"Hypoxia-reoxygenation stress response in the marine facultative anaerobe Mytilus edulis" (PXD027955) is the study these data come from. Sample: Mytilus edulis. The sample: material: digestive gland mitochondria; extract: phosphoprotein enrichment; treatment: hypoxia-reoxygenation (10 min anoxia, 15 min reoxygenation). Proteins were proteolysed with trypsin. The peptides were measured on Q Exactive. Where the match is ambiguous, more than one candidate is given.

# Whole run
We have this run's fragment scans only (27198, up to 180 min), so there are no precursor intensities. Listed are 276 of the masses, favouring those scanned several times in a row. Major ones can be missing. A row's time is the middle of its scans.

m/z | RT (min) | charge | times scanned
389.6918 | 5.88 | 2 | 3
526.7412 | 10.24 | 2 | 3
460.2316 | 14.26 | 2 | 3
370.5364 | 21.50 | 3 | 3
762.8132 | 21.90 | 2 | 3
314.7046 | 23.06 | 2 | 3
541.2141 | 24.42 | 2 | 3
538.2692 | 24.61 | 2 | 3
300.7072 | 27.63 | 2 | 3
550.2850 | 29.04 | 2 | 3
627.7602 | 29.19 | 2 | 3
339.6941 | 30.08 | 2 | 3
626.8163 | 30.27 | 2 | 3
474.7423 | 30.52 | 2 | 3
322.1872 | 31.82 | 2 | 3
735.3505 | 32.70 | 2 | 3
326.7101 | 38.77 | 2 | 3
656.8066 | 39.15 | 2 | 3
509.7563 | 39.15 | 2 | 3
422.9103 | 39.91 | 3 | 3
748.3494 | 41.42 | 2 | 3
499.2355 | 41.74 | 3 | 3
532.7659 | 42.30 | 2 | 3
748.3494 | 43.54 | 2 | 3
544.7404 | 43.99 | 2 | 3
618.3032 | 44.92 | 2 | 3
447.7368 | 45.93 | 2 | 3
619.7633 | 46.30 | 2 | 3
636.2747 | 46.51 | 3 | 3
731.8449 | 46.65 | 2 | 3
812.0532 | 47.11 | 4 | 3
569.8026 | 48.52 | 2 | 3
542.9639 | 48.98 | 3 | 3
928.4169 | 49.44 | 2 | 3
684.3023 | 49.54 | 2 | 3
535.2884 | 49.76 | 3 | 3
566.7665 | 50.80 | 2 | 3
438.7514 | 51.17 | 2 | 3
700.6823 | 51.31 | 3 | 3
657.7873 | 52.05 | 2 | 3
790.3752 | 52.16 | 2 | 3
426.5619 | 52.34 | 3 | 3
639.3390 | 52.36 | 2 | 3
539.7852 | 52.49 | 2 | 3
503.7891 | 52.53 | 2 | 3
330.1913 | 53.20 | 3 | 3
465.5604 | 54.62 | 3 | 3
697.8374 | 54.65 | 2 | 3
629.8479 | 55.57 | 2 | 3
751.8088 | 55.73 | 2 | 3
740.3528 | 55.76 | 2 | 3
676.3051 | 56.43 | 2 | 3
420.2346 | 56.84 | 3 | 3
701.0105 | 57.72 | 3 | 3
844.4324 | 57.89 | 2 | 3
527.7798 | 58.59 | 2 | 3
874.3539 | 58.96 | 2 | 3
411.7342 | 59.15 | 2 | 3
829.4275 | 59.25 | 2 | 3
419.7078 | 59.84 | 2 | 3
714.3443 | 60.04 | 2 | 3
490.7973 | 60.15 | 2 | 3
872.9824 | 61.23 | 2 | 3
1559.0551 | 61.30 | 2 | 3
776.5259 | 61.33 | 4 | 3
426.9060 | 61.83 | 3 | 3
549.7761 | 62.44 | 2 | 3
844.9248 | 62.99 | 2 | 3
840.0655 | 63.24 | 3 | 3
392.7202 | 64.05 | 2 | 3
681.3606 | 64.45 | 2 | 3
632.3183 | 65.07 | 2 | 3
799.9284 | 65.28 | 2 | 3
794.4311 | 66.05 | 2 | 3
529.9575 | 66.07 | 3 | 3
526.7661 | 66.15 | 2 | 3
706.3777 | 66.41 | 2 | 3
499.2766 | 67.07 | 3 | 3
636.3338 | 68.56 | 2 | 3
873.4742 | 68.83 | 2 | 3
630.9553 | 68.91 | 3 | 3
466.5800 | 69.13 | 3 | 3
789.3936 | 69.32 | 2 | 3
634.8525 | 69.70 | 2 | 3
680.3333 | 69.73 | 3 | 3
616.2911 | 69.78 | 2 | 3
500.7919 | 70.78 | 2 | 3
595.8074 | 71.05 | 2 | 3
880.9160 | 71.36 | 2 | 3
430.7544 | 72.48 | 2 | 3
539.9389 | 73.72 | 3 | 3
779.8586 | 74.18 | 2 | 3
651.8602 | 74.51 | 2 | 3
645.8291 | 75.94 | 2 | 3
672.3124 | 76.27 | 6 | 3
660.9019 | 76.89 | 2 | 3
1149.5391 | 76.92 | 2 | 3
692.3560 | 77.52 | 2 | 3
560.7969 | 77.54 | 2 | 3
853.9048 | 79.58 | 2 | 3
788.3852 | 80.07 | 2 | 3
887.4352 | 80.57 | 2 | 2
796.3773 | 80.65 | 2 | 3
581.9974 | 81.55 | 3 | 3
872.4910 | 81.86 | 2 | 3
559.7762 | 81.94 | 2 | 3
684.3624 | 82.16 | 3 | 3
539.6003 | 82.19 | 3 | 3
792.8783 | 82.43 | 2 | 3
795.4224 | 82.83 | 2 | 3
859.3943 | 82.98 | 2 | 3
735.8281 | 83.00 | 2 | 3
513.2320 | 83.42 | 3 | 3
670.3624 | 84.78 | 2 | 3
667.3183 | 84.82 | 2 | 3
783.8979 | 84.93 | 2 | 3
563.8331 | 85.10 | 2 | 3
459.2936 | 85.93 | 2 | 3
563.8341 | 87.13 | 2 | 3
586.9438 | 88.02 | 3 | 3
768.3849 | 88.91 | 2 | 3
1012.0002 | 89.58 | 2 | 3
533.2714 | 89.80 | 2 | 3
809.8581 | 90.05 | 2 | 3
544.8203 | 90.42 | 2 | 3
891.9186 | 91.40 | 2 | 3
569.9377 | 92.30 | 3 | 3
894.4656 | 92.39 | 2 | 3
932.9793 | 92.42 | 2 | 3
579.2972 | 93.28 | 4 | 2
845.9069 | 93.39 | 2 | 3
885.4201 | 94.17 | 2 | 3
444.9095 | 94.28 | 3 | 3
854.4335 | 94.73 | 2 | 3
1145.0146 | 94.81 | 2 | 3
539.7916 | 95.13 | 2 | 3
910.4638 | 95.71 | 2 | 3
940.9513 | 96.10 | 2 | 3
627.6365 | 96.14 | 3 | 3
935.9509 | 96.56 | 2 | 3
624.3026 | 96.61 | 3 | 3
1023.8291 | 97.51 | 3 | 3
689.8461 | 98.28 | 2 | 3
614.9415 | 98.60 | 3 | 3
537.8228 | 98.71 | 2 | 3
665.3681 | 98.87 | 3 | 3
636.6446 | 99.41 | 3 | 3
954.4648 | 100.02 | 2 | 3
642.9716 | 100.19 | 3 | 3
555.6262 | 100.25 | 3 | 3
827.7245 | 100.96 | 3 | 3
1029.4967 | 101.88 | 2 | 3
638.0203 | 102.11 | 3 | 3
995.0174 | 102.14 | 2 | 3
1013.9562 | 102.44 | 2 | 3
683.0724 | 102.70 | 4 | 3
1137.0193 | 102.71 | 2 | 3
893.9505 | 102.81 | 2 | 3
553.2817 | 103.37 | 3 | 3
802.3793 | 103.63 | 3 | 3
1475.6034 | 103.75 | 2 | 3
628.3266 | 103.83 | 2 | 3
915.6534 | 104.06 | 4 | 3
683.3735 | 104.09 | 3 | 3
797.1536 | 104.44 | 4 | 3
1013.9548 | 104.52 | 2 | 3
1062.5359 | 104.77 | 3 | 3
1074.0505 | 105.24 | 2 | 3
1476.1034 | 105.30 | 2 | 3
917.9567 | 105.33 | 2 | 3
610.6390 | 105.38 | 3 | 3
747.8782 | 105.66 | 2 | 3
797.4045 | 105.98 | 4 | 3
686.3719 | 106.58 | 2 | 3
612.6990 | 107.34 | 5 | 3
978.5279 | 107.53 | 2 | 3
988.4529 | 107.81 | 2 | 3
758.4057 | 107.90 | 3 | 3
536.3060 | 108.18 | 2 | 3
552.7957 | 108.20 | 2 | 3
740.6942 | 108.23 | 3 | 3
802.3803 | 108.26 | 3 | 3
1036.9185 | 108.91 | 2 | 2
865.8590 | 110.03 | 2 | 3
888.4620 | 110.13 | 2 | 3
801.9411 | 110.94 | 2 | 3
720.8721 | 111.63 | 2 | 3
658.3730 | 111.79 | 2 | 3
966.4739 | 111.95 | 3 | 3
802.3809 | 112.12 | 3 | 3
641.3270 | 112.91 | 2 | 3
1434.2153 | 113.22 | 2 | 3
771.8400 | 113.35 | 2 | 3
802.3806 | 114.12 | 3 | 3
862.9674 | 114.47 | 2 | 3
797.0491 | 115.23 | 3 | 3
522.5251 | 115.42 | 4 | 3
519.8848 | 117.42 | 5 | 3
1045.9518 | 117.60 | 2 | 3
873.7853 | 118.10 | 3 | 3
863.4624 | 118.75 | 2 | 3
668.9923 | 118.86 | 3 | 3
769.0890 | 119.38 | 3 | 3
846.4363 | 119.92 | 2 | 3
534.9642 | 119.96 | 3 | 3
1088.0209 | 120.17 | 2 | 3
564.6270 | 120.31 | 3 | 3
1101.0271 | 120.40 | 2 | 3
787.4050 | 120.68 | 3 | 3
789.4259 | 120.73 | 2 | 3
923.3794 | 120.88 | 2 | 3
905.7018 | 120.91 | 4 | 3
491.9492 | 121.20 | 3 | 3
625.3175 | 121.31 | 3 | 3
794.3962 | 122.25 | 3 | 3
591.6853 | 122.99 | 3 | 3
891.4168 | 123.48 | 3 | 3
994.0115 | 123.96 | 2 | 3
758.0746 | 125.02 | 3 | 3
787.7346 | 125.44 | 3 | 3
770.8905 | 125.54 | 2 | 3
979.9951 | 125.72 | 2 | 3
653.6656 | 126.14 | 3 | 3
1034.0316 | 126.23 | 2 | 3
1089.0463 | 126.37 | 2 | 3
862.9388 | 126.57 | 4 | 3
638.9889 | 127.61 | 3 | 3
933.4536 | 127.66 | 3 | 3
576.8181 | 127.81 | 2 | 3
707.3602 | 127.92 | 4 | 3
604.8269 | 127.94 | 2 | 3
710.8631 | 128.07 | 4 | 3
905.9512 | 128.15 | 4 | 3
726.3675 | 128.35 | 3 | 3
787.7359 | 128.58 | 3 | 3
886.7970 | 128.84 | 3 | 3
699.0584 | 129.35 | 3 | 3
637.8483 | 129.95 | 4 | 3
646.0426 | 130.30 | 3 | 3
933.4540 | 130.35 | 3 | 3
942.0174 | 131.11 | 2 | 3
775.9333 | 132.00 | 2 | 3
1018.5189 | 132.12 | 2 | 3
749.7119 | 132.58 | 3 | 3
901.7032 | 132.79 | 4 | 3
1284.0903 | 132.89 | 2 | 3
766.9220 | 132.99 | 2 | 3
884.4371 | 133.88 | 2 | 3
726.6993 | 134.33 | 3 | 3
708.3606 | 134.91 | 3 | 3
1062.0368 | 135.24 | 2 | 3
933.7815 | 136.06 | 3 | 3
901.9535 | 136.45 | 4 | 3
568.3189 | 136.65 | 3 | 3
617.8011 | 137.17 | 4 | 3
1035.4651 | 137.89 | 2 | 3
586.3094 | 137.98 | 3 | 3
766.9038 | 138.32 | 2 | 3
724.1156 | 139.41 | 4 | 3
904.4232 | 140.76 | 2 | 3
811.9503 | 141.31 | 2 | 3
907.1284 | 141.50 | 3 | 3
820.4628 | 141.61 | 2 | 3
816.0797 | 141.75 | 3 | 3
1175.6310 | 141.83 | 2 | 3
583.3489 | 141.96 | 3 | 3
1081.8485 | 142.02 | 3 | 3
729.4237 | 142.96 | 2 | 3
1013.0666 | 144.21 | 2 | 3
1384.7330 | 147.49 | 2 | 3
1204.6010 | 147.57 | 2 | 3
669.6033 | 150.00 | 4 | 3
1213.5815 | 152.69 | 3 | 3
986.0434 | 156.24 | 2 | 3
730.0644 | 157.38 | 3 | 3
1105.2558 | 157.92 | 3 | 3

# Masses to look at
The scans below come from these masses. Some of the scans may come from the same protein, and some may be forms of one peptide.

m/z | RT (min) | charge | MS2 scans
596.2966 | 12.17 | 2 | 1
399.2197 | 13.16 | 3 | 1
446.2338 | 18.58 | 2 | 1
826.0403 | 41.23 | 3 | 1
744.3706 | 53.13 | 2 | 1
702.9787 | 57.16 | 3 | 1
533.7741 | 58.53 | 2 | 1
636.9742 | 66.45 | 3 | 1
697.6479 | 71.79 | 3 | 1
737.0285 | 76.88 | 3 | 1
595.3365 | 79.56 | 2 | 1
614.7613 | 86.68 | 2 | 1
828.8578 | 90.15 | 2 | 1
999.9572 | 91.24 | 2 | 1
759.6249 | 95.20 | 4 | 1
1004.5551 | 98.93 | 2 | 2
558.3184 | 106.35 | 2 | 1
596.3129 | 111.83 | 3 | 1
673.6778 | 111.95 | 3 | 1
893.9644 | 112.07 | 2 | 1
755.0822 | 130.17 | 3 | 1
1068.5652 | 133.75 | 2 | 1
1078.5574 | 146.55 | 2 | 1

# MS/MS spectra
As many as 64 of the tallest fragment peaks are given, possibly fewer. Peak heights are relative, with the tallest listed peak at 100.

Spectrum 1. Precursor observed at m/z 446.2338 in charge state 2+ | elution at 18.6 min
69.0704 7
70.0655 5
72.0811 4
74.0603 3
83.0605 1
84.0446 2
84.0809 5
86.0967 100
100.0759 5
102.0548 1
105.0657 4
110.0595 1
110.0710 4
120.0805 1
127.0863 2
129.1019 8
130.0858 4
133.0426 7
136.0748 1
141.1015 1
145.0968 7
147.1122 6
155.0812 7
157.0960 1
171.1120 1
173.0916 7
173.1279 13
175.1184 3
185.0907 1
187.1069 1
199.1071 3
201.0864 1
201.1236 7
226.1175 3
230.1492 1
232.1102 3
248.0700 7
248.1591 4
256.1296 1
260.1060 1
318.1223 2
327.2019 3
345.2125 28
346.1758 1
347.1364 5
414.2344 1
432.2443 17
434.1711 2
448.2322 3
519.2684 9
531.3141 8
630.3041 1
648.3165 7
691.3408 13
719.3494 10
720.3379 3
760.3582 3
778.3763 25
Call: ISC(+57.02)VSPTK
Certainty: very strong
From: Uncharacterized protein (MEDL_53270, A0A8S3UF80)
Annotation:
- y1, 147.1122
- y2, 248.1591
- y3, 345.2125
- y4, 432.2443
- y5, 531.3141
- y6, 691.3408
- y6²⁺, 346.1758
- y7, 778.3763
- b2, 201.1236
- y1-H2O, 129.1019
- y1-NH3, 130.0858
- y2-H2O, 230.1492
- y3-H2O, 327.2019
- y4-H2O, 414.2344
- y7-H2O, 760.3582
- a2, 173.1279
- int SP-CO, 157.0960
- int PT-CO, 171.1120
- int SP, 185.0907
- int VS, 187.1069
- int PT, 199.1071
- int C(+57.02)V-CO, 232.1102
- int SC(+57.02), 248.0700
- int C(+57.02)V, 260.1060
- int SC(+57.02)V, 347.1364
- int SC(+57.02)VS, 434.1711
- immonium P, 70.0655
- immonium V, 72.0811
- immonium T, 74.0603
- immonium K-NH3, 84.0809
- immonium L/I, 86.0967
- immonium C(cam), 133.0426

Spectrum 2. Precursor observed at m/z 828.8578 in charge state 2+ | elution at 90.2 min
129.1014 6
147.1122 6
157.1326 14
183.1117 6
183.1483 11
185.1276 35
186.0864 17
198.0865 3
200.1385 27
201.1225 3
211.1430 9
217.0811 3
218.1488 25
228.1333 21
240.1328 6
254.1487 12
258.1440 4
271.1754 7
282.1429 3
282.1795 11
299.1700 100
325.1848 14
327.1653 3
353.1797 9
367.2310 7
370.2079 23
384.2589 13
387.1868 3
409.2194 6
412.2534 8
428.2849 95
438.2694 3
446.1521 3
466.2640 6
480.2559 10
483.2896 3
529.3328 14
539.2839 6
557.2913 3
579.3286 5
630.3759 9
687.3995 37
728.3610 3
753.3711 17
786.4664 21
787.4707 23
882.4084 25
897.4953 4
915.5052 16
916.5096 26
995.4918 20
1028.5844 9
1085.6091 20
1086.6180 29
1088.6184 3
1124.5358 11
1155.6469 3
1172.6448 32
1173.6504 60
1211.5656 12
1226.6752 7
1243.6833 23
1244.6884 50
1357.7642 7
Call: TDNDSEIEC(+71.04)VASFR
Certainty: weak
From: Uncharacterized protein (MEDL_53270, A0A8S3UF80), if the peptide is right
Annotation:
- y3, 409.2194
- y4, 480.2559
- y5, 579.3286
- y6, 753.3711
- y7, 882.4084
- y8, 995.4918
- y9, 1124.5358
- y10, 1211.5656
- b2, 217.0811
- b4, 446.1521

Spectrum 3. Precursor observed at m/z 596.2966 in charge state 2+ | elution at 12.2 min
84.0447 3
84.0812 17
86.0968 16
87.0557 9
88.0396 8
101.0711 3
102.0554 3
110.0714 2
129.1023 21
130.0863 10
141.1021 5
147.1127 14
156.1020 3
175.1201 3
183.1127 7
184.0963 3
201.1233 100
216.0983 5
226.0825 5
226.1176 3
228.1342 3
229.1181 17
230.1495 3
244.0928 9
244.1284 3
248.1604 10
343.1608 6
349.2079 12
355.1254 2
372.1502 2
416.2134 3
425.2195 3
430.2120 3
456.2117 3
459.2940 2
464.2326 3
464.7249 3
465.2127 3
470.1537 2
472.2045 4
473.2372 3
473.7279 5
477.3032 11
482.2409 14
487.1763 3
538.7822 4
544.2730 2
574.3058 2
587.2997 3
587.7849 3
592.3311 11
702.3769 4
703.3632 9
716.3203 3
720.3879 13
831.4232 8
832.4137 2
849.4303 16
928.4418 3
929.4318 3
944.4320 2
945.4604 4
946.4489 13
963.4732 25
Call: DLNEQDKTTK
Certainty: very strong
From: Uncharacterized protein (MEDL_53270, A0A8S3UF80)
Annotation:
- y1, 147.1127
- y2, 248.1604
- y3, 349.2079
- y4, 477.3032
- y5, 592.3311
- y6, 720.3879
- y7, 849.4303
- y7²⁺, 425.2195
- y8, 963.4732
- y8²⁺, 482.2409
- y9²⁺, 538.7822
- b2, 229.1181
- b3, 343.1608
- b4, 472.2045
- b8, 944.4320
- y1-H2O, 129.1023
- y1-NH3, 130.0863
- y2-H2O, 230.1495
- y4-H2O, 459.2940
- y6-H2O, 702.3769
- y6-NH3, 703.3632
- y7-H2O, 831.4232
- y7-H2O²⁺, 416.2134
- y8-H2O, 945.4604
- y8-NH3, 946.4489
- y8-H2O²⁺, 473.2372
- y8-NH3²⁺, 473.7279
- a1, 88.0396
- a2, 201.1233
- parent-NH3²⁺, 587.7849
- int NE-CO, 216.0983
- int NE-H2O, 226.0825
- int LN, 228.1342
- int NE, 244.0928
- int DK, 244.1284
- int NEQ, 372.1502
- int NEQD, 487.1763
- immonium E-H2O, 84.0447
- immonium K-NH3, 84.0812
- immonium L/I, 86.0968
- immonium N, 87.0557
- immonium Q, 101.0711
- immonium E, 102.0554

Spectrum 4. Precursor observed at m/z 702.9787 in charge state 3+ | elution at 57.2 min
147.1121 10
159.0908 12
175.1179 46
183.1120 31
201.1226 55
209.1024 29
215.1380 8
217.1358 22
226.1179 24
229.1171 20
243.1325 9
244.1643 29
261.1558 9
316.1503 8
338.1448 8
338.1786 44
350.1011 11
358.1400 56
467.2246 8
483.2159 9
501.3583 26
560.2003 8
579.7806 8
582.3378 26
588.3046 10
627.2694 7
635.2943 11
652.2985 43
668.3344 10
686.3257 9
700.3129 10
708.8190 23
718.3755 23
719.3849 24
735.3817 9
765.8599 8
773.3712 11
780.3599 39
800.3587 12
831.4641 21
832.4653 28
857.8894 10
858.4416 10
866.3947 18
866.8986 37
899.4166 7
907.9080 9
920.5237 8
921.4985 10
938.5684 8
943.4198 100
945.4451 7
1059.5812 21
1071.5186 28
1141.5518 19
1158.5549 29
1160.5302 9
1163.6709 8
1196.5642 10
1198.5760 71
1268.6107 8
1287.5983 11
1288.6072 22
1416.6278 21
Call: EVM(+15.99)SDLEESKYQNAEYR
Certainty: very strong
From: AMP deaminase 2 (MEDL_34808, A0A8S3SWV5)
Annotation:
- y1, 175.1179
- y2, 338.1786
- y3, 467.2246
- y5, 652.2985
- y6, 780.3599
- y7, 943.4198
- y8, 1071.5186
- y9, 1158.5549
- y9²⁺, 579.7806
- y10, 1287.5983
- y11, 1416.6278
- y11²⁺, 708.8190
- y14²⁺, 866.3947
- b2, 229.1171
- y10-H2O²⁺, 635.2943
- y11-NH3²⁺, 700.3129
- y14-NH3²⁺, 857.8894
- b3-H2O, 358.1400
- b5-H2O, 560.2003
- a2, 201.1226
- int LE-CO, 215.1380
- int LE, 243.1325
- int SDL, 316.1503
- int M(+15.99)SD, 350.1011
- y14²⁺ 13C, 866.8986

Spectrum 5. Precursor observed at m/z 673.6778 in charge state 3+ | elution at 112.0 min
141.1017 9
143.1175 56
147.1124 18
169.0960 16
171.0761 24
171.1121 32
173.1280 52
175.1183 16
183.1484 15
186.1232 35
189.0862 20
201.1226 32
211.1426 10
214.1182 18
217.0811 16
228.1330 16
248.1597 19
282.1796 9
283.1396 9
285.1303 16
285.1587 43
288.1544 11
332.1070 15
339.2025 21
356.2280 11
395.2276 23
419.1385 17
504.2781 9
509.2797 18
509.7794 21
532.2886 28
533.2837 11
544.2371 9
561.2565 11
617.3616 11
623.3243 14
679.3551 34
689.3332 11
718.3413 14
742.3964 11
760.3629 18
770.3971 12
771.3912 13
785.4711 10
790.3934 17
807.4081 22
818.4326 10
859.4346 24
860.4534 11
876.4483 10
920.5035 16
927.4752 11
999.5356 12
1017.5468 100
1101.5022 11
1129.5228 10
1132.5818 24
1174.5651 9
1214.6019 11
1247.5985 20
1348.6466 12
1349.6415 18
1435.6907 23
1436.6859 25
Call: GLNVSLSTDDPLQFHFTK
Certainty: very strong
From: AMP deaminase 2 (MEDL_34808, A0A8S3SWV5)
Annotation:
- y1, 147.1124
- y2, 248.1597
- y3, 395.2276
- y4, 532.2886
- y5, 679.3551
- y6, 807.4081
- y7, 920.5035
- y8, 1017.5468
- y8²⁺, 509.2797
- y9, 1132.5818
- y10, 1247.5985
- y11, 1348.6466
- y12, 1435.6907
- y12²⁺, 718.3413
- b2, 171.1121
- b3, 285.1587
- y6-NH3, 790.3934
- y8-H2O, 999.5356
- y15-NH3²⁺, 859.4346
- a2, 143.1175
- int ST-H2O, 171.0761
- int SL-CO, 173.1280
- int PL-CO, 183.1484
- int NV-CO, 186.1232
- int ST, 189.0862
- int SL, 201.1226
- int PL, 211.1426
- int NV, 214.1182
- int TD, 217.0811
- int LN, 228.1330
- int SLS, 288.1544
- int TDD, 332.1070
- int PLQ, 339.2025
- int STDD, 419.1385
- int PLQFH, 623.3243
- int PLQFHF, 770.3971
- y8²⁺ 13C, 509.7794
- y11 13C, 1349.6415
- y12 13C, 1436.6859

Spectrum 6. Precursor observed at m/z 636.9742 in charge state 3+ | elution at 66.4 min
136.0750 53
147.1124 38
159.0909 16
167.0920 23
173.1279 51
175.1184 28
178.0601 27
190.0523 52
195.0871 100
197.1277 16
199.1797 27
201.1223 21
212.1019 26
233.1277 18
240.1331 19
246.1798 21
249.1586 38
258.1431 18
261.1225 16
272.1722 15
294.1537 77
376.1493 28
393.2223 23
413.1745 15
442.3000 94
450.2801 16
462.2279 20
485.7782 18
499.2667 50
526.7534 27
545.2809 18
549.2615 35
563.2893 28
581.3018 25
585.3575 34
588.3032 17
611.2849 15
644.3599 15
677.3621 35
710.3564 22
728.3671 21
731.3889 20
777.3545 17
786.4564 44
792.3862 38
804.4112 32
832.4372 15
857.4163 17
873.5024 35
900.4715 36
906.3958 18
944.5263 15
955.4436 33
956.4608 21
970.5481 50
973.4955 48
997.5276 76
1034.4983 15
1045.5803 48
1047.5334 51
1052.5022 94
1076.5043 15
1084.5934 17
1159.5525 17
Call: GHVVTSFEPYDKSWEK
Certainty: very strong
From: CTSL (MEDL_26167, A0A8S3RUK0)
Annotation:
- y1, 147.1124
- y3, 462.2279
- y4, 549.2615
- y5, 677.3621
- y6, 792.3862
- y7, 955.4436
- y8, 1052.5022
- y8²⁺, 526.7534
- b2, 195.0871
- b3, 294.1537
- b4, 393.2223
- b6, 581.3018
- b7, 728.3671
- b8, 857.4163
- y2-H2O, 258.1431
- y8-H2O, 1034.4983
- b6-H2O, 563.2893
- b7-H2O, 710.3564
- a2, 167.0920
- int PYD, 376.1493
- int PYDKSW, 777.3545
- immonium Y, 136.0750
- immonium W, 159.0909

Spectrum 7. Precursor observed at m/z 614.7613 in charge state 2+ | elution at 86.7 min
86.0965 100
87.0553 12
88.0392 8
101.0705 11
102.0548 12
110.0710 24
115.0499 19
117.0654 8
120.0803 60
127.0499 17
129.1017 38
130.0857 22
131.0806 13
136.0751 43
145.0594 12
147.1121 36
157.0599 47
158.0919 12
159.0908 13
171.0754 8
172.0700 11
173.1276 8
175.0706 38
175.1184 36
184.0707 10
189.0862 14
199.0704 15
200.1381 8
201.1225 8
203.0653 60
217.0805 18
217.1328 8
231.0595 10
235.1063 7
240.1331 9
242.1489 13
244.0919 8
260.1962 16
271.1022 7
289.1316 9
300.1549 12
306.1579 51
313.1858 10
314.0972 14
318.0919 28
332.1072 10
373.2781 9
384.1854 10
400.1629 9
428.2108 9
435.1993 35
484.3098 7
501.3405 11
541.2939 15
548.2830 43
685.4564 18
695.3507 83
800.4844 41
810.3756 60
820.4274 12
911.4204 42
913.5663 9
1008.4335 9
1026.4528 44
Call: SDDTDFIEMR
Certainty: very strong
From: Uncharacterized protein (MEDL_53270, A0A8S3UF80)
Annotation:
- y1, 175.1184
- y2, 306.1579
- y3, 435.1993
- y4, 548.2830
- y5, 695.3507
- y6, 810.3756
- y7, 911.4204
- y8, 1026.4528
- b2, 203.0653
- b3, 318.0919
- y1-NH3, 158.0919
- y2-NH3, 289.1316
- y8-H2O, 1008.4335
- a2, 175.0706
- int DT-CO, 189.0862
- int DT-H2O, 199.0704
- int DT, 217.0805
- int DD, 231.0595
- int DDT-H2O, 314.0972
- int DDT, 332.1072
- immonium L/I, 86.0965
- immonium D, 88.0392
- immonium E, 102.0548
- immonium F, 120.0803

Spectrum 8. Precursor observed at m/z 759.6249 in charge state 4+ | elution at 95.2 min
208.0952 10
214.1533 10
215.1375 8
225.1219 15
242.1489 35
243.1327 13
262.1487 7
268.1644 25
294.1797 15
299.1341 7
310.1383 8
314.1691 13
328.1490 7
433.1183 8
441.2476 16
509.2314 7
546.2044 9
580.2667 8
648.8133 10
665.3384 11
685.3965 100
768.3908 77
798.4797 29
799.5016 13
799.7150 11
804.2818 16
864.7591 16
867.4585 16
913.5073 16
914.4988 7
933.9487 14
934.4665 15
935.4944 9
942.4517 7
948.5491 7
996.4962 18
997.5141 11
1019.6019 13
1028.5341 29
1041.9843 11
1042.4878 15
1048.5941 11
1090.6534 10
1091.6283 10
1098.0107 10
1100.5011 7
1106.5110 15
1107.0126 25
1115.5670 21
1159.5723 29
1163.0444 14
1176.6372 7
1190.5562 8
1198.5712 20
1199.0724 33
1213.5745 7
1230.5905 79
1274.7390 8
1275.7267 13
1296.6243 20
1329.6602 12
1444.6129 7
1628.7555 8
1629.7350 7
Call: no confident match

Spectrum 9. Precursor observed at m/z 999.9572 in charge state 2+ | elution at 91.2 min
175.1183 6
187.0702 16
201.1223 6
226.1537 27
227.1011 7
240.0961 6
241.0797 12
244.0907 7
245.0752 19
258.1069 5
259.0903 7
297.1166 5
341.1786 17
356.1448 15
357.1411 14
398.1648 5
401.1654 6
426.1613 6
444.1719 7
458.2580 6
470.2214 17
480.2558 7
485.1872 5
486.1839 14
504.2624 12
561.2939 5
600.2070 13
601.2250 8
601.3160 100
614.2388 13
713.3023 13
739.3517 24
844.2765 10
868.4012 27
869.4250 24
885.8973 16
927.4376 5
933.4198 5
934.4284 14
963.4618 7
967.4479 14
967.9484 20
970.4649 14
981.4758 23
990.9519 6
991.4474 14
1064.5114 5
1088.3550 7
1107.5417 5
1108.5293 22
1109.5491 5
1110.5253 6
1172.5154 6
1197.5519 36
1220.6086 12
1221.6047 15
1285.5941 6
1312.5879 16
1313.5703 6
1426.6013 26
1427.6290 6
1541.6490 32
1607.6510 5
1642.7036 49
Call: DLKTDNDSEIEC(+57.02)VASFR
Certainty: very strong
From: Uncharacterized protein (MEDL_53270, A0A8S3UF80)
Annotation:
- y1, 175.1183
- y4, 480.2558
- y6, 739.3517
- y7, 868.4012
- y8, 981.4758
- y9, 1110.5253
- y10, 1197.5519
- y11, 1312.5879
- y12, 1426.6013
- y13, 1541.6490
- y14, 1642.7036
- y15²⁺, 885.8973
- b4, 458.2580
- y8-H2O, 963.4618
- a2, 201.1223
- parent-H2O²⁺, 990.9519
- parent-NH3²⁺, 991.4474

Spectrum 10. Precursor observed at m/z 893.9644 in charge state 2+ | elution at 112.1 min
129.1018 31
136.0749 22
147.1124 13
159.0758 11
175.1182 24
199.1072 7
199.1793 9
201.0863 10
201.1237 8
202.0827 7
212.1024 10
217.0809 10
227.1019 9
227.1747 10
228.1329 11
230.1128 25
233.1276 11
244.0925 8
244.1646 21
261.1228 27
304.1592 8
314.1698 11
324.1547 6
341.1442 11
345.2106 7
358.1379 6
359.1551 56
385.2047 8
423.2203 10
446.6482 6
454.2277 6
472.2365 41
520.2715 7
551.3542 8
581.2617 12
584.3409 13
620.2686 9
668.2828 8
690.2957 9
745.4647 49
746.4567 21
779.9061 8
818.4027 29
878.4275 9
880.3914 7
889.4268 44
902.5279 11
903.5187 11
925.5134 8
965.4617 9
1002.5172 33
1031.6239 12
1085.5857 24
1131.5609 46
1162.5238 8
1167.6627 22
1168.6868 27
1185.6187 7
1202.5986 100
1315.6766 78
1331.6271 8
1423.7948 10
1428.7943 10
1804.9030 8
Call: SAAEIIAELAKQEEER
Certainty: very strong
From: DNAJC11 (MEDL_44053, A0A8S3TCL9)
Annotation:
- y1, 175.1182
- y2, 304.1592
- y5, 690.2957
- y6, 818.4027
- y7, 889.4268
- y8, 1002.5172
- y9, 1131.5609
- y10, 1202.5986
- y11, 1315.6766
- b2, 159.0758
- b3, 230.1128
- b4, 359.1551
- b5, 472.2365
- b3-H2O, 212.1024
- b4-H2O, 341.1442
- b5-H2O, 454.2277
- int II-CO, 199.1793
- int AE, 201.0863
- int II, 227.1747
- int AEI, 314.1698
- int AAEI, 385.2047

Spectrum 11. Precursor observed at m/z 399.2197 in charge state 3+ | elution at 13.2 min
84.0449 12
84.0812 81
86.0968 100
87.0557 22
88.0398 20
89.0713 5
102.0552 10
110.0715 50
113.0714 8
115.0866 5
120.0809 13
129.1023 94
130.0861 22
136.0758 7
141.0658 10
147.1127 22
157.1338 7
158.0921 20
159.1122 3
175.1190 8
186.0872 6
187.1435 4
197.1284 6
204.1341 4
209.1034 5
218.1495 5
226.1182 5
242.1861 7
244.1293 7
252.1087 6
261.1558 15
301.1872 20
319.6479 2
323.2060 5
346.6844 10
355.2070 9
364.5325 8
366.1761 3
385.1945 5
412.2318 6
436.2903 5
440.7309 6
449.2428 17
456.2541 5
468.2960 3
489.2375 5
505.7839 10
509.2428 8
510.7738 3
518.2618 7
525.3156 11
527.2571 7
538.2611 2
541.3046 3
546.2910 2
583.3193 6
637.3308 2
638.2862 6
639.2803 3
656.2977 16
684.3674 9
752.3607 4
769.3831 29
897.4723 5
Call: NALKIEEHNK
Certainty: very strong
From: CTSL (MEDL_26167, A0A8S3RUK0)
Annotation:
- y1, 147.1127
- y2, 261.1558
- y4, 527.2571
- y5, 656.2977
- y6, 769.3831
- y6²⁺, 385.1945
- y7, 897.4723
- y7²⁺, 449.2428
- y8²⁺, 505.7839
- y9²⁺, 541.3046
- b2, 186.0872
- y1-H2O, 129.1023
- y1-NH3, 130.0861
- y2-NH3, 244.1293
- y4-H2O, 509.2428
- y5-H2O, 638.2862
- y5-H2O²⁺, 319.6479
- y6-NH3, 752.3607
- y7-NH3²⁺, 440.7309
- a1, 87.0557
- a2, 158.0921
- int LK, 242.1861
- int HN, 252.1087
- immonium E-H2O, 84.0449
- immonium K-NH3, 84.0812
- immonium L/I, 86.0968
- immonium E, 102.0552
- immonium H, 110.0715

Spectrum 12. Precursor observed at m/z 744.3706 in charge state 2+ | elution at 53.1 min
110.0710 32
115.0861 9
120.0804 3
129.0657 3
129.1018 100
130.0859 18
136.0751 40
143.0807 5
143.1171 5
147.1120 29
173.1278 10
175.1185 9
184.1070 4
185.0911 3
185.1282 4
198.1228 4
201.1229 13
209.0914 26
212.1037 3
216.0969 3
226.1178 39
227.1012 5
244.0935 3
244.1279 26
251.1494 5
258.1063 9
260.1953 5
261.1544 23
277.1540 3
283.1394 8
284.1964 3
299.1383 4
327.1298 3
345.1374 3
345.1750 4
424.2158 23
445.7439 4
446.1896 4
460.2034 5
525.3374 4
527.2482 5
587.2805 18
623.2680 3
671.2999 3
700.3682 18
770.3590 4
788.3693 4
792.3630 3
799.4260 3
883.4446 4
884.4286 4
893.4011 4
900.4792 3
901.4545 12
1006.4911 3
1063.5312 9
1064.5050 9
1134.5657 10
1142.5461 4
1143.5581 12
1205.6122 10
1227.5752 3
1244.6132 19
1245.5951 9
Call: DKTDQTVLYYNK
Certainty: very strong
From: SFXN5 (MEDL_6910, A0A8S3Q6Y0)
Annotation:
- y1, 147.1120
- y2, 261.1544
- y3, 424.2158
- y4, 587.2805
- y5, 700.3682
- y6, 799.4260
- y7, 900.4792
- y9, 1143.5581
- y10, 1244.6132
- b2, 244.1279
- b3, 345.1750
- b4, 460.2034
- b7, 788.3693
- b8, 901.4545
- b9, 1064.5050
- b10, 1227.5752
- y1-H2O, 129.1018
- y1-NH3, 130.0859
- b2-H2O, 226.1178
- b2-NH3, 227.1012
- b6-H2O, 671.2999
- b7-H2O, 770.3590
- b8-H2O, 883.4446
- b8-NH3, 884.4286
- int TV-CO, 173.1278
- int TV, 201.1229
- int DQ-CO, 216.0969
- int DQ, 244.0935
- int LY, 277.1540
- int YY-CO, 299.1383
- int YY, 327.1298
- int TDQ, 345.1374
- immonium Y, 136.0751

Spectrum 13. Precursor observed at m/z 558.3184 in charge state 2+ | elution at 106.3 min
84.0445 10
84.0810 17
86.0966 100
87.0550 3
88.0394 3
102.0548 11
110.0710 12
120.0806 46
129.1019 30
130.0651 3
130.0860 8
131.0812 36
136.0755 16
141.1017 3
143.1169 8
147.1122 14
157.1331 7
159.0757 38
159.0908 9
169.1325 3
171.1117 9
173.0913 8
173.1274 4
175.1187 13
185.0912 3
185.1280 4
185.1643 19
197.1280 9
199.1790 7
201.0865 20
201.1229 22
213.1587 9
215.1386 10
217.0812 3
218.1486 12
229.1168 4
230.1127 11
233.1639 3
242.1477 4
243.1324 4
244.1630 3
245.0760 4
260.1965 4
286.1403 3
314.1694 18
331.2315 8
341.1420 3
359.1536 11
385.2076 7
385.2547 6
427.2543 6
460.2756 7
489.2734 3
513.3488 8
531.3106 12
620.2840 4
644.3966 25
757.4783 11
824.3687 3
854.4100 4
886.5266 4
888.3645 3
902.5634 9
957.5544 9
Against scan 10, the neutral mass is about 671.29 Da lighter. Recurring here: that scan's b2, b3 and b4. Shifted by that mass: scan 10's y6 to 147.1122 (y1 here), y8 to 331.2315 (y3 here), y9 to 460.2756 (y4 here), y10 to 531.3106 (y5 here), y11 to 644.3966 (y6 here).
Call: SAAEIIAELAK
Certainty: very strong
From: DNAJC11 (MEDL_44053, A0A8S3TCL9)
Annotation:
- y1, 147.1122
- y2, 218.1486
- y3, 331.2315
- y4, 460.2756
- y5, 531.3106
- y6, 644.3966
- y7, 757.4783
- y8, 886.5266
- y9, 957.5544
- b2, 159.0757
- b3, 230.1127
- b4, 359.1536
- y1-H2O, 129.1019
- y1-NH3, 130.0860
- y2-NH3, 201.1229
- b4-H2O, 341.1420
- a2, 131.0812
- int IA-CO, 157.1331
- int AE-CO, 173.0913
- int IA, 185.1280
- int AE, 201.0865
- int EI-CO, 215.1386
- int EI, 243.1324
- int AEI, 314.1694
- int AAEI, 385.2076
- int AEII, 427.2543
- immonium E-H2O, 84.0445
- immonium K-NH3, 84.0810
- immonium L/I, 86.0966
- immonium E, 102.0548

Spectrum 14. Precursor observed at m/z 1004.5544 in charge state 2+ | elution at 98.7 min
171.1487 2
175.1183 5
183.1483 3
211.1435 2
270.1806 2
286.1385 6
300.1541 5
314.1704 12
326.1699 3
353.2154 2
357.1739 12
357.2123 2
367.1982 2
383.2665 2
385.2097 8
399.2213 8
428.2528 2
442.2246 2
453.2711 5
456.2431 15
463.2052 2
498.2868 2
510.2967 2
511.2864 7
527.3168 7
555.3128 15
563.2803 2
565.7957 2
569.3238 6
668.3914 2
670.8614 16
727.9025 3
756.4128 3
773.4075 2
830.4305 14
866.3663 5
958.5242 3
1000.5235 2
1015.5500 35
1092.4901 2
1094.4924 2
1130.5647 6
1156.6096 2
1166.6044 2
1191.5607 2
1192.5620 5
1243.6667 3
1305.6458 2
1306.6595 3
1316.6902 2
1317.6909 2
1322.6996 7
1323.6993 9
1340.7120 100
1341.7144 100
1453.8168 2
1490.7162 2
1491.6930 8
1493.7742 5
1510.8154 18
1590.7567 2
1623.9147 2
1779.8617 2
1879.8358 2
Call: none found

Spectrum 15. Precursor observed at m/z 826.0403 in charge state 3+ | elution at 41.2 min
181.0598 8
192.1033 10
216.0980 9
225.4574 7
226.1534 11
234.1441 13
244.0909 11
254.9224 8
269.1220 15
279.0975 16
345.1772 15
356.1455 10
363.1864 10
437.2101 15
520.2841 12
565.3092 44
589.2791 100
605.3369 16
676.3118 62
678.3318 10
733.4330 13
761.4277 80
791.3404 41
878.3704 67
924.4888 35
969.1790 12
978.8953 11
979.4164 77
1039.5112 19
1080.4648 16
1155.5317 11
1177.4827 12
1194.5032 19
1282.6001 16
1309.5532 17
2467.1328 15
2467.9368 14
Call: KPPGNAPVYDQDNTTSDSPEESK
Certainty: very strong
From: MARVEL domain-containing protein (MEDL_39819, A0A8S3SYL1)
Annotation:
- y2, 234.1441
- y3, 363.1864
- y5, 589.2791
- y6, 676.3118
- y7, 791.3404
- y8, 878.3704
- y9, 979.4164
- y10, 1080.4648
- y11, 1194.5032
- b2, 226.1534
- b6, 565.3092
- b8, 761.4277
- b9, 924.4888
- b10, 1039.5112
- b12, 1282.6001
- y3-H2O, 345.1772
- y11-NH3, 1177.4827
- a8, 733.4330
- int NT, 216.0980
- int DQ, 244.0909
- int PGN, 269.1220
- int YD, 279.0975
- int PEE, 356.1455
- int PPGNA, 437.2101

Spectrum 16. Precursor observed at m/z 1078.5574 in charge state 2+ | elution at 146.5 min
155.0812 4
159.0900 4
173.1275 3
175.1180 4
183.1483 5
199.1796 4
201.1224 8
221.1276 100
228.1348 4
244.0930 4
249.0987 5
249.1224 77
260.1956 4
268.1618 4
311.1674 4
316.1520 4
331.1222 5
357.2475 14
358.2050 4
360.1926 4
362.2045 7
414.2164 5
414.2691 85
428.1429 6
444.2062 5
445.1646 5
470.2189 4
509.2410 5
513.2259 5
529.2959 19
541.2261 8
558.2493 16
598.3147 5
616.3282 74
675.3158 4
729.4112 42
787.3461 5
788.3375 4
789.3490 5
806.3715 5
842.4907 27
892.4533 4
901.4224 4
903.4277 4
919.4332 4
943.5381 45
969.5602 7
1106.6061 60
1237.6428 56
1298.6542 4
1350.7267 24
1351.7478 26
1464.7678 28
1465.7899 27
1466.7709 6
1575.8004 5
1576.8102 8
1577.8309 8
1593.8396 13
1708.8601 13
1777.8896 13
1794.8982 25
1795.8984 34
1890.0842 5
Call: TFISDQNLMYTLISDGPLK
Certainty: strong
From: AMP deaminase 2 (MEDL_34808, A0A8S3SWV5)
Annotation:
- y2, 260.1956
- y3, 357.2475
- y4, 414.2691
- y5, 529.2959
- y6, 616.3282
- y7, 729.4112
- y8, 842.4907
- y9, 943.5381
- y10, 1106.6061
- y11, 1237.6428
- y12, 1350.7267
- y13, 1464.7678
- y16, 1794.8982
- b2, 249.1224
- b3, 362.2045
- b7, 806.3715
- y6-H2O, 598.3147
- y14-NH3, 1575.8004
- a2, 221.1276
- int GP, 155.0812
- int IS-CO, 173.1275
- int IS, 201.1224
- int NL, 228.1348
- int DQ, 244.0930
- int GPL, 268.1618
- int SDQ, 331.1222
- int ISDQ, 444.2062
- int SDQN, 445.1646
- int LMYT, 509.2410
- y14-NH3 13C, 1576.8102
- y16 13C, 1795.8984

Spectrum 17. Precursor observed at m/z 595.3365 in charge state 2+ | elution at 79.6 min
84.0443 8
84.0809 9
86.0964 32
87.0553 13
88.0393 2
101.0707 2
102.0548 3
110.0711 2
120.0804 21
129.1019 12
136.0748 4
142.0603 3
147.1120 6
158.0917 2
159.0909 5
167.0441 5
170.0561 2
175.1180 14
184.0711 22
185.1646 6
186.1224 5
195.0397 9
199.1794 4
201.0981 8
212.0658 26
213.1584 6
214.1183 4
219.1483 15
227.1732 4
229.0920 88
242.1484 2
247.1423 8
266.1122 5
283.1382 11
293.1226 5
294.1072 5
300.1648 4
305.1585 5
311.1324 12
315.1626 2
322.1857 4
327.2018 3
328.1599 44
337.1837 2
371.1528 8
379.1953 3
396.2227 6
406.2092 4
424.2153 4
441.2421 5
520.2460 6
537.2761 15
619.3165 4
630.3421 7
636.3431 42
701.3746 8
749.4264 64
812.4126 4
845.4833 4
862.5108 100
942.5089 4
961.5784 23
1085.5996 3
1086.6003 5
Call: NNVLIVNTFR
Certainty: very strong
From: Uncharacterized protein (MEDL_53270, A0A8S3UF80)
Annotation:
- y1, 175.1180
- y2, 322.1857
- y4, 537.2761
- y5, 636.3431
- y6, 749.4264
- y7, 862.5108
- y8, 961.5784
- b2, 229.0920
- b3, 328.1599
- b4, 441.2421
- y1-NH3, 158.0917
- y2-NH3, 305.1585
- y3-NH3, 406.2092
- y4-NH3, 520.2460
- y5-NH3, 619.3165
- y7-NH3, 845.4833
- b2-NH3, 212.0658
- b3-NH3, 311.1324
- b4-NH3, 424.2153
- a1, 87.0553
- a2, 201.0981
- a3, 300.1648
- int VL-CO, 185.1646
- int NV-CO, 186.1224
- int LI-CO, 199.1794
- int VL, 213.1584
- int NV, 214.1183
- int LI, 227.1732
- int VNT, 315.1626
- int NVL, 327.2018
- immonium L/I, 86.0964
- immonium F, 120.0804

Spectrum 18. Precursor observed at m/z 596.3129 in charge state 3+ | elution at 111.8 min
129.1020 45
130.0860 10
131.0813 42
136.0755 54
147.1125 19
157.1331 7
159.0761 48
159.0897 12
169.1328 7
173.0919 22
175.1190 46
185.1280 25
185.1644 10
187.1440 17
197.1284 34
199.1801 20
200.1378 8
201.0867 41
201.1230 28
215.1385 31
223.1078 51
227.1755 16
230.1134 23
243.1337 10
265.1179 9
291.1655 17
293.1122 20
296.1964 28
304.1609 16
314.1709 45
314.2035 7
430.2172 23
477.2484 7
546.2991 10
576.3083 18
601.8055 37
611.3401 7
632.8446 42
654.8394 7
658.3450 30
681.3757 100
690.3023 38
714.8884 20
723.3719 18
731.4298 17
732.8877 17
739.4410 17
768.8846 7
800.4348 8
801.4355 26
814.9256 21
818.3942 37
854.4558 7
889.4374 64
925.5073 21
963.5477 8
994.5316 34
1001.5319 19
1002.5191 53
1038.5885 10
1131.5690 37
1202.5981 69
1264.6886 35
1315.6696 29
Same neutral mass as scan 10, in a different charge state and at about the same time. Recurring here: that scan's y2, y5, y6, y7, y8, y9, y10 and y11.
Call: SAAEIIAELAKQEEER
Certainty: very strong
From: DNAJC11 (MEDL_44053, A0A8S3TCL9)
Annotation:
- y1, 175.1190
- y2, 304.1609
- y5, 690.3023
- y6, 818.3942
- y7, 889.4374
- y8, 1002.5191
- y9, 1131.5690
- y10, 1202.5981
- y10²⁺, 601.8055
- y11, 1315.6696
- y11²⁺, 658.3450
- y12²⁺, 714.8884
- y14²⁺, 814.9256
- b2, 159.0761
- b3, 230.1134
- a2, 131.0813
- int AEI, 314.1709

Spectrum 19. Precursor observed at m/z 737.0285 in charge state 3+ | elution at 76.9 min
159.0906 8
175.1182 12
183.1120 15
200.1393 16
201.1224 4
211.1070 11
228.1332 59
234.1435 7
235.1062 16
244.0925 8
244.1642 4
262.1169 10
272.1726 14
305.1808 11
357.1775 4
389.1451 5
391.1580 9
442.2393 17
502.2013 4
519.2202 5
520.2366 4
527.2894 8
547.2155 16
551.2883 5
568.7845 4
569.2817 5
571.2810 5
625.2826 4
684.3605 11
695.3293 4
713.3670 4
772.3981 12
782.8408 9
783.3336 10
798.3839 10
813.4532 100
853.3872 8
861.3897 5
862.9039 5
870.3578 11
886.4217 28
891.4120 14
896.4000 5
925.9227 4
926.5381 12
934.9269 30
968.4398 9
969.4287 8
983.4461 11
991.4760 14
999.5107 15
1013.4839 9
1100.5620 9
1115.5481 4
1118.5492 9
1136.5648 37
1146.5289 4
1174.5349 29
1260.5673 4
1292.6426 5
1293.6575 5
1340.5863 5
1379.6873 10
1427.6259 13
Call: INISGEDTSGVHISDLEHASK
Certainty: very strong
From: AMP deaminase 2 (MEDL_34808, A0A8S3SWV5)
Annotation:
- y2, 234.1435
- y3, 305.1808
- y4, 442.2393
- y5, 571.2810
- y6, 684.3605
- y8, 886.4217
- y9, 999.5107
- y10, 1136.5648
- y10²⁺, 568.7845
- y12, 1292.6426
- y13, 1379.6873
- y15²⁺, 798.3839
- y16²⁺, 862.9039
- y17²⁺, 891.4120
- y18²⁺, 934.9269
- y19²⁺, 991.4760
- b2, 228.1332
- y10-H2O, 1118.5492
- y18-H2O²⁺, 925.9227
- b2-NH3, 211.1070
- a2, 200.1393
- int IS-H2O, 183.1120
- int IS, 201.1224
- y10²⁺ 13C, 569.2817

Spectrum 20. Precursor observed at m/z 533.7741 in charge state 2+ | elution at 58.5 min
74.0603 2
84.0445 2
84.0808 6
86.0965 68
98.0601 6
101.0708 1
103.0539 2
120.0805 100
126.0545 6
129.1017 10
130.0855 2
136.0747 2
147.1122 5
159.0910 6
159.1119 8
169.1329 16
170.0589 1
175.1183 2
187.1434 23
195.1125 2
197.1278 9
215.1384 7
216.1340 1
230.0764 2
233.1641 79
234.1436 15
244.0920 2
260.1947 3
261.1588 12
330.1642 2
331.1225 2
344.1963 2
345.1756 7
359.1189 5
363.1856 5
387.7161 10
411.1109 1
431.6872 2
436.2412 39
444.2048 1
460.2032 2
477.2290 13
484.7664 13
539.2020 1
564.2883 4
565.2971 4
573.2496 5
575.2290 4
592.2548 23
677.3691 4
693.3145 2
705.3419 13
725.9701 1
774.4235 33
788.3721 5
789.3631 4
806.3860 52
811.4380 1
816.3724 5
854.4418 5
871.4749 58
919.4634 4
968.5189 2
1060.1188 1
Call: FITIDNESK
Certainty: very strong
From: Uncharacterized protein (MEDL_53270, A0A8S3UF80)
Annotation:
- y1, 147.1122
- y2, 234.1436
- y3, 363.1856
- y4, 477.2290
- y5, 592.2548
- y6, 705.3419
- y7, 806.3860
- y8, 919.4634
- b2, 261.1588
- y1-H2O, 129.1017
- y1-NH3, 130.0855
- y2-H2O, 216.1340
- y3-H2O, 345.1756
- y4-NH3, 460.2032
- y5-NH3, 575.2290
- y7-H2O, 788.3721
- y7-NH3, 789.3631
- b3-H2O, 344.1963
- b7-NH3, 816.3724
- a2, 233.1641
- int IT-CO, 187.1434
- int IT, 215.1384
- int DN, 230.0764
- int NE, 244.0920
- int TID, 330.1642
- int NES, 331.1225
- int DNE, 359.1189
- int TIDN, 444.2048
- immonium T, 74.0603
- immonium E-H2O, 84.0445
- immonium K-NH3, 84.0808
- immonium L/I, 86.0965
- immonium F, 120.0805
Probably co-isolated: VPPPINQFR, 2+, precursor 534.30. Ions: y1 175.1183, b2 197.1278, y4 564.2883, y5 677.3691, y6 774.4235, y7 871.4749

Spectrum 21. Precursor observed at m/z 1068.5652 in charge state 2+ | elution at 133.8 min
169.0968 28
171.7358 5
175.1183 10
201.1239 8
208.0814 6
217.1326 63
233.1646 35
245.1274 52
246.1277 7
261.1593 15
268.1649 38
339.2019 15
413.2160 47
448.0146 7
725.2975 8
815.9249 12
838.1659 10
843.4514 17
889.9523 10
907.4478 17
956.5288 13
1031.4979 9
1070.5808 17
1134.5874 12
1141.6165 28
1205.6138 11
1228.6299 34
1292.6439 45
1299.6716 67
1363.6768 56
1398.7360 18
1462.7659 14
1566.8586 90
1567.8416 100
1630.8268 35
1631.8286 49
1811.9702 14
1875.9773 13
Call: FIPFPAVASANIC(+57.02)NVVLM(+15.99)R with an M+1 precursor
Certainty: very strong
From: SFXN5 (MEDL_6910, A0A8S3Q6Y0)
Annotation:
- y1, 175.1183
- y7, 907.4478
- y9, 1134.5874
- y10, 1205.6138
- y11, 1292.6439
- y12, 1363.6768
- y13, 1462.7659
- y15, 1630.8268
- y15²⁺, 815.9249
- b2, 261.1593
- y7-CH4SO, 843.4514
- y8-CH4SO, 956.5288
- y9-CH4SO, 1070.5808
- y10-CH4SO, 1141.6165
- a2, 233.1646
- int PAV, 268.1649
- int PAVA, 339.2019
- int PFPA, 413.2160
- y15 13C, 1631.8286

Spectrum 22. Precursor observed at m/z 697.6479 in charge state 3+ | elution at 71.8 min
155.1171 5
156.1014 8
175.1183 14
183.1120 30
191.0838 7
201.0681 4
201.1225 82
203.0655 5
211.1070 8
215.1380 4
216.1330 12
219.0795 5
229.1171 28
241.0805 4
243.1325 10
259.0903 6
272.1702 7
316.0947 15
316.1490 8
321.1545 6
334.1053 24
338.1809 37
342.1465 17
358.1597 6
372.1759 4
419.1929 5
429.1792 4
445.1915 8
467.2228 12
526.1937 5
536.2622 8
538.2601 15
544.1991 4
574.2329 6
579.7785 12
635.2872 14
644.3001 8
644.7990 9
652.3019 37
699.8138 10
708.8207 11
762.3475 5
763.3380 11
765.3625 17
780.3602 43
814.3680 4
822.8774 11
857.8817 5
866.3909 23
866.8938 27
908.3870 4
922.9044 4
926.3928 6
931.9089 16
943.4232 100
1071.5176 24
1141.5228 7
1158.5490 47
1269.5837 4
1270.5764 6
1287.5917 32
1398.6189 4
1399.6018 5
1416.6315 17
Relative to scan 4, this peptide measures about 15.99 Da lighter. Shared peaks include that scan's y7, y8, y9, y9²⁺, y10, y11, y11²⁺ and y14²⁺.
Call: EVMSDLEESKYQNAEYR
Certainty: very strong
From: AMP deaminase 2 (MEDL_34808, A0A8S3SWV5)
Annotation:
- y1, 175.1183
- y2, 338.1809
- y3, 467.2228
- y4, 538.2601
- y5, 652.3019
- y6, 780.3602
- y7, 943.4232
- y8, 1071.5176
- y8²⁺, 536.2622
- y9, 1158.5490
- y9²⁺, 579.7785
- y10, 1287.5917
- y10²⁺, 644.3001
- y11, 1416.6315
- y11²⁺, 708.8207
- y12²⁺, 765.3625
- y13²⁺, 822.8774
- y14²⁺, 866.3909
- y15²⁺, 931.9089
- b2, 229.1171
- y2-NH3, 321.1545
- y6-H2O, 762.3475
- y6-NH3, 763.3380
- y7-NH3, 926.3928
- y9-NH3, 1141.5228
- y10-H2O, 1269.5837
- y10-NH3, 1270.5764
- y11-H2O, 1398.6189
- y11-NH3, 1399.6018
- y11-H2O²⁺, 699.8138
- y13-NH3²⁺, 814.3680
- y14-NH3²⁺, 857.8817
- y15-H2O²⁺, 922.9044
- b2-H2O, 211.1070
- b3-H2O, 342.1465
- b4-H2O, 429.1792
- a2, 201.1225
- int MS-CO, 191.0838
- int MS-H2O, 201.0681
- int SD, 203.0655
- int LE-CO, 215.1380
- int SK, 216.1330
- int MS, 219.0795
- int EE-H2O, 241.0805
- int LE, 243.1325
- int EE, 259.0903
- int MSD-H2O, 316.0947
- int SDL, 316.1490
- int MSD, 334.1053
- int DLE, 358.1597
- int LEE, 372.1759
- int SDLE, 445.1915
- y10²⁺ 13C, 644.7990
- y14²⁺ 13C, 866.8938

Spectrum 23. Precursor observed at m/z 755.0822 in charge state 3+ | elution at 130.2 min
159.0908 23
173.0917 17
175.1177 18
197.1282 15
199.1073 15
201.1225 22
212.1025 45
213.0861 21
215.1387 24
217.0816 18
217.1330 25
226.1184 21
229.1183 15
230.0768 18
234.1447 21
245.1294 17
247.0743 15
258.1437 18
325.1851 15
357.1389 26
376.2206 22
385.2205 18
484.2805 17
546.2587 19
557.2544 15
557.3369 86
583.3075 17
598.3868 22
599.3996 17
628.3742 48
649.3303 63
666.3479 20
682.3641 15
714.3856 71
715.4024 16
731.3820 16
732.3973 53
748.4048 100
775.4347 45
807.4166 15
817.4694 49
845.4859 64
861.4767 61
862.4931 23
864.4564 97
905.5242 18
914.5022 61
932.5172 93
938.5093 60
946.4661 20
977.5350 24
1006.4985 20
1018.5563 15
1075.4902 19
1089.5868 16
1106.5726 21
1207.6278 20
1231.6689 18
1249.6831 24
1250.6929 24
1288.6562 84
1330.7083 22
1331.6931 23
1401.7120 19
Call: RLDVFTLSPSGDLIVC(+57.02)ITQK with an M+1 precursor
Certainty: very strong
From: Uncharacterized protein (MEDL_53270, A0A8S3UF80)
Annotation:
- y3, 376.2206
- y5, 649.3303
- y6, 748.4048
- y7, 861.4767
- y9, 1089.5868
- y12, 1330.7083
- b3, 385.2205
- b4, 484.2805
- b6, 732.3973
- b7, 845.4859
- b8, 932.5172
- b12, 1288.6562
- b13, 1401.7120
- y2-NH3, 258.1437
- y6-NH3, 731.3820
- y15-H2O²⁺, 807.4166
- b6-H2O, 714.3856
- b8-H2O, 914.5022
- int TL-H2O, 197.1282
- int LS, 201.1225
- int TL, 215.1387
- int LD, 229.1183
- int PSGD, 357.1389
- int PSGDLI, 583.3075

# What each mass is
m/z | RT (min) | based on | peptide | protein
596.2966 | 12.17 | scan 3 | DLNEQDKTTK | Uncharacterized protein (A0A8S3UF80)
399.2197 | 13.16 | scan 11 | NALKIEEHNK | CTSL (A0A8S3RUK0)
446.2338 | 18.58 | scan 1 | ISC(+57.02)VSPTK | Uncharacterized protein (A0A8S3UF80)
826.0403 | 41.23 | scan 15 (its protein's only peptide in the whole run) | KPPGNAPVYDQDNTTSDSPEESK | MARVEL domain-containing protein (A0A8S3SYL1) (rests on one peptide)
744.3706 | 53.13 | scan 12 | DKTDQTVLYYNK | SFXN5 (A0A8S3Q6Y0)
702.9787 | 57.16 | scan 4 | EVM(+15.99)SDLEESKYQNAEYR | AMP deaminase 2 (A0A8S3SWV5)
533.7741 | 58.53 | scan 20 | FITIDNESK | Uncharacterized protein (A0A8S3UF80)
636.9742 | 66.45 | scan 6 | GHVVTSFEPYDKSWEK | CTSL (A0A8S3RUK0)
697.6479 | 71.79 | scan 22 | EVMSDLEESKYQNAEYR | AMP deaminase 2 (A0A8S3SWV5)
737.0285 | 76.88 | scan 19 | INISGEDTSGVHISDLEHASK | AMP deaminase 2 (A0A8S3SWV5)
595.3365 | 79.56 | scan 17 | NNVLIVNTFR | Uncharacterized protein (A0A8S3UF80)
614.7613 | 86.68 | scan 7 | SDDTDFIEMR | Uncharacterized protein (A0A8S3UF80)
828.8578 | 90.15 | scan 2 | TDNDSEIEC(+71.04)VASFR (only a guess) | Uncharacterized protein (A0A8S3UF80), if the peptide is right
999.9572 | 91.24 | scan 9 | DLKTDNDSEIEC(+57.02)VASFR | Uncharacterized protein (A0A8S3UF80)
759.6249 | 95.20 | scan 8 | unknown | -
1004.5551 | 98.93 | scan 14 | unknown | -
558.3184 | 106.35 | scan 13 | SAAEIIAELAK | DNAJC11 (A0A8S3TCL9)
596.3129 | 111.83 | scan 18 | SAAEIIAELAKQEEER | DNAJC11 (A0A8S3TCL9)
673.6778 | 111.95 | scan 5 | GLNVSLSTDDPLQFHFTK | AMP deaminase 2 (A0A8S3SWV5)
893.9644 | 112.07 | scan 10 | SAAEIIAELAKQEEER | DNAJC11 (A0A8S3TCL9)
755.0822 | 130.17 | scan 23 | RLDVFTLSPSGDLIVC(+57.02)ITQK with an M+1 precursor | Uncharacterized protein (A0A8S3UF80)
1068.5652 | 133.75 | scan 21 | FIPFPAVASANIC(+57.02)NVVLM(+15.99)R with an M+1 precursor | SFXN5 (A0A8S3Q6Y0)
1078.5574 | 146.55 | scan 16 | TFISDQNLMYTLISDGPLK | AMP deaminase 2 (A0A8S3SWV5)

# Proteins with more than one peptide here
- Scans 1, 3, 7, 9, 17, 20 and 23: 7 peptides of Uncharacterized protein (MEDL_53270, A0A8S3UF80). These scans cover residues 64-73, 127-136, 138-154, 163-170, 248-267, 365-374 and 421-429 of its 458 residues. Scan 2 may belong here too.
- Scans 4, 5, 16, 19 and 22: 4 peptides of AMP deaminase 2 (MEDL_34808, A0A8S3SWV5). These scans cover residues 193-213, 324-342, 496-512 and 728-745 of its 846 residues.
- Scans 6 and 11: 2 peptides of CTSL (MEDL_26167, A0A8S3RUK0). These scans cover residues 8-23 and 48-57 of its 285 residues.
- Scans 10, 13 and 18: 2 peptides of DNAJC11 (MEDL_44053, A0A8S3TCL9). These scans cover residues 99-114 of its 542 residues.
- Scans 12 and 21: 2 peptides of SFXN5 (MEDL_6910, A0A8S3Q6Y0). These scans cover residues 434-452 and 568-579 of its 581 residues.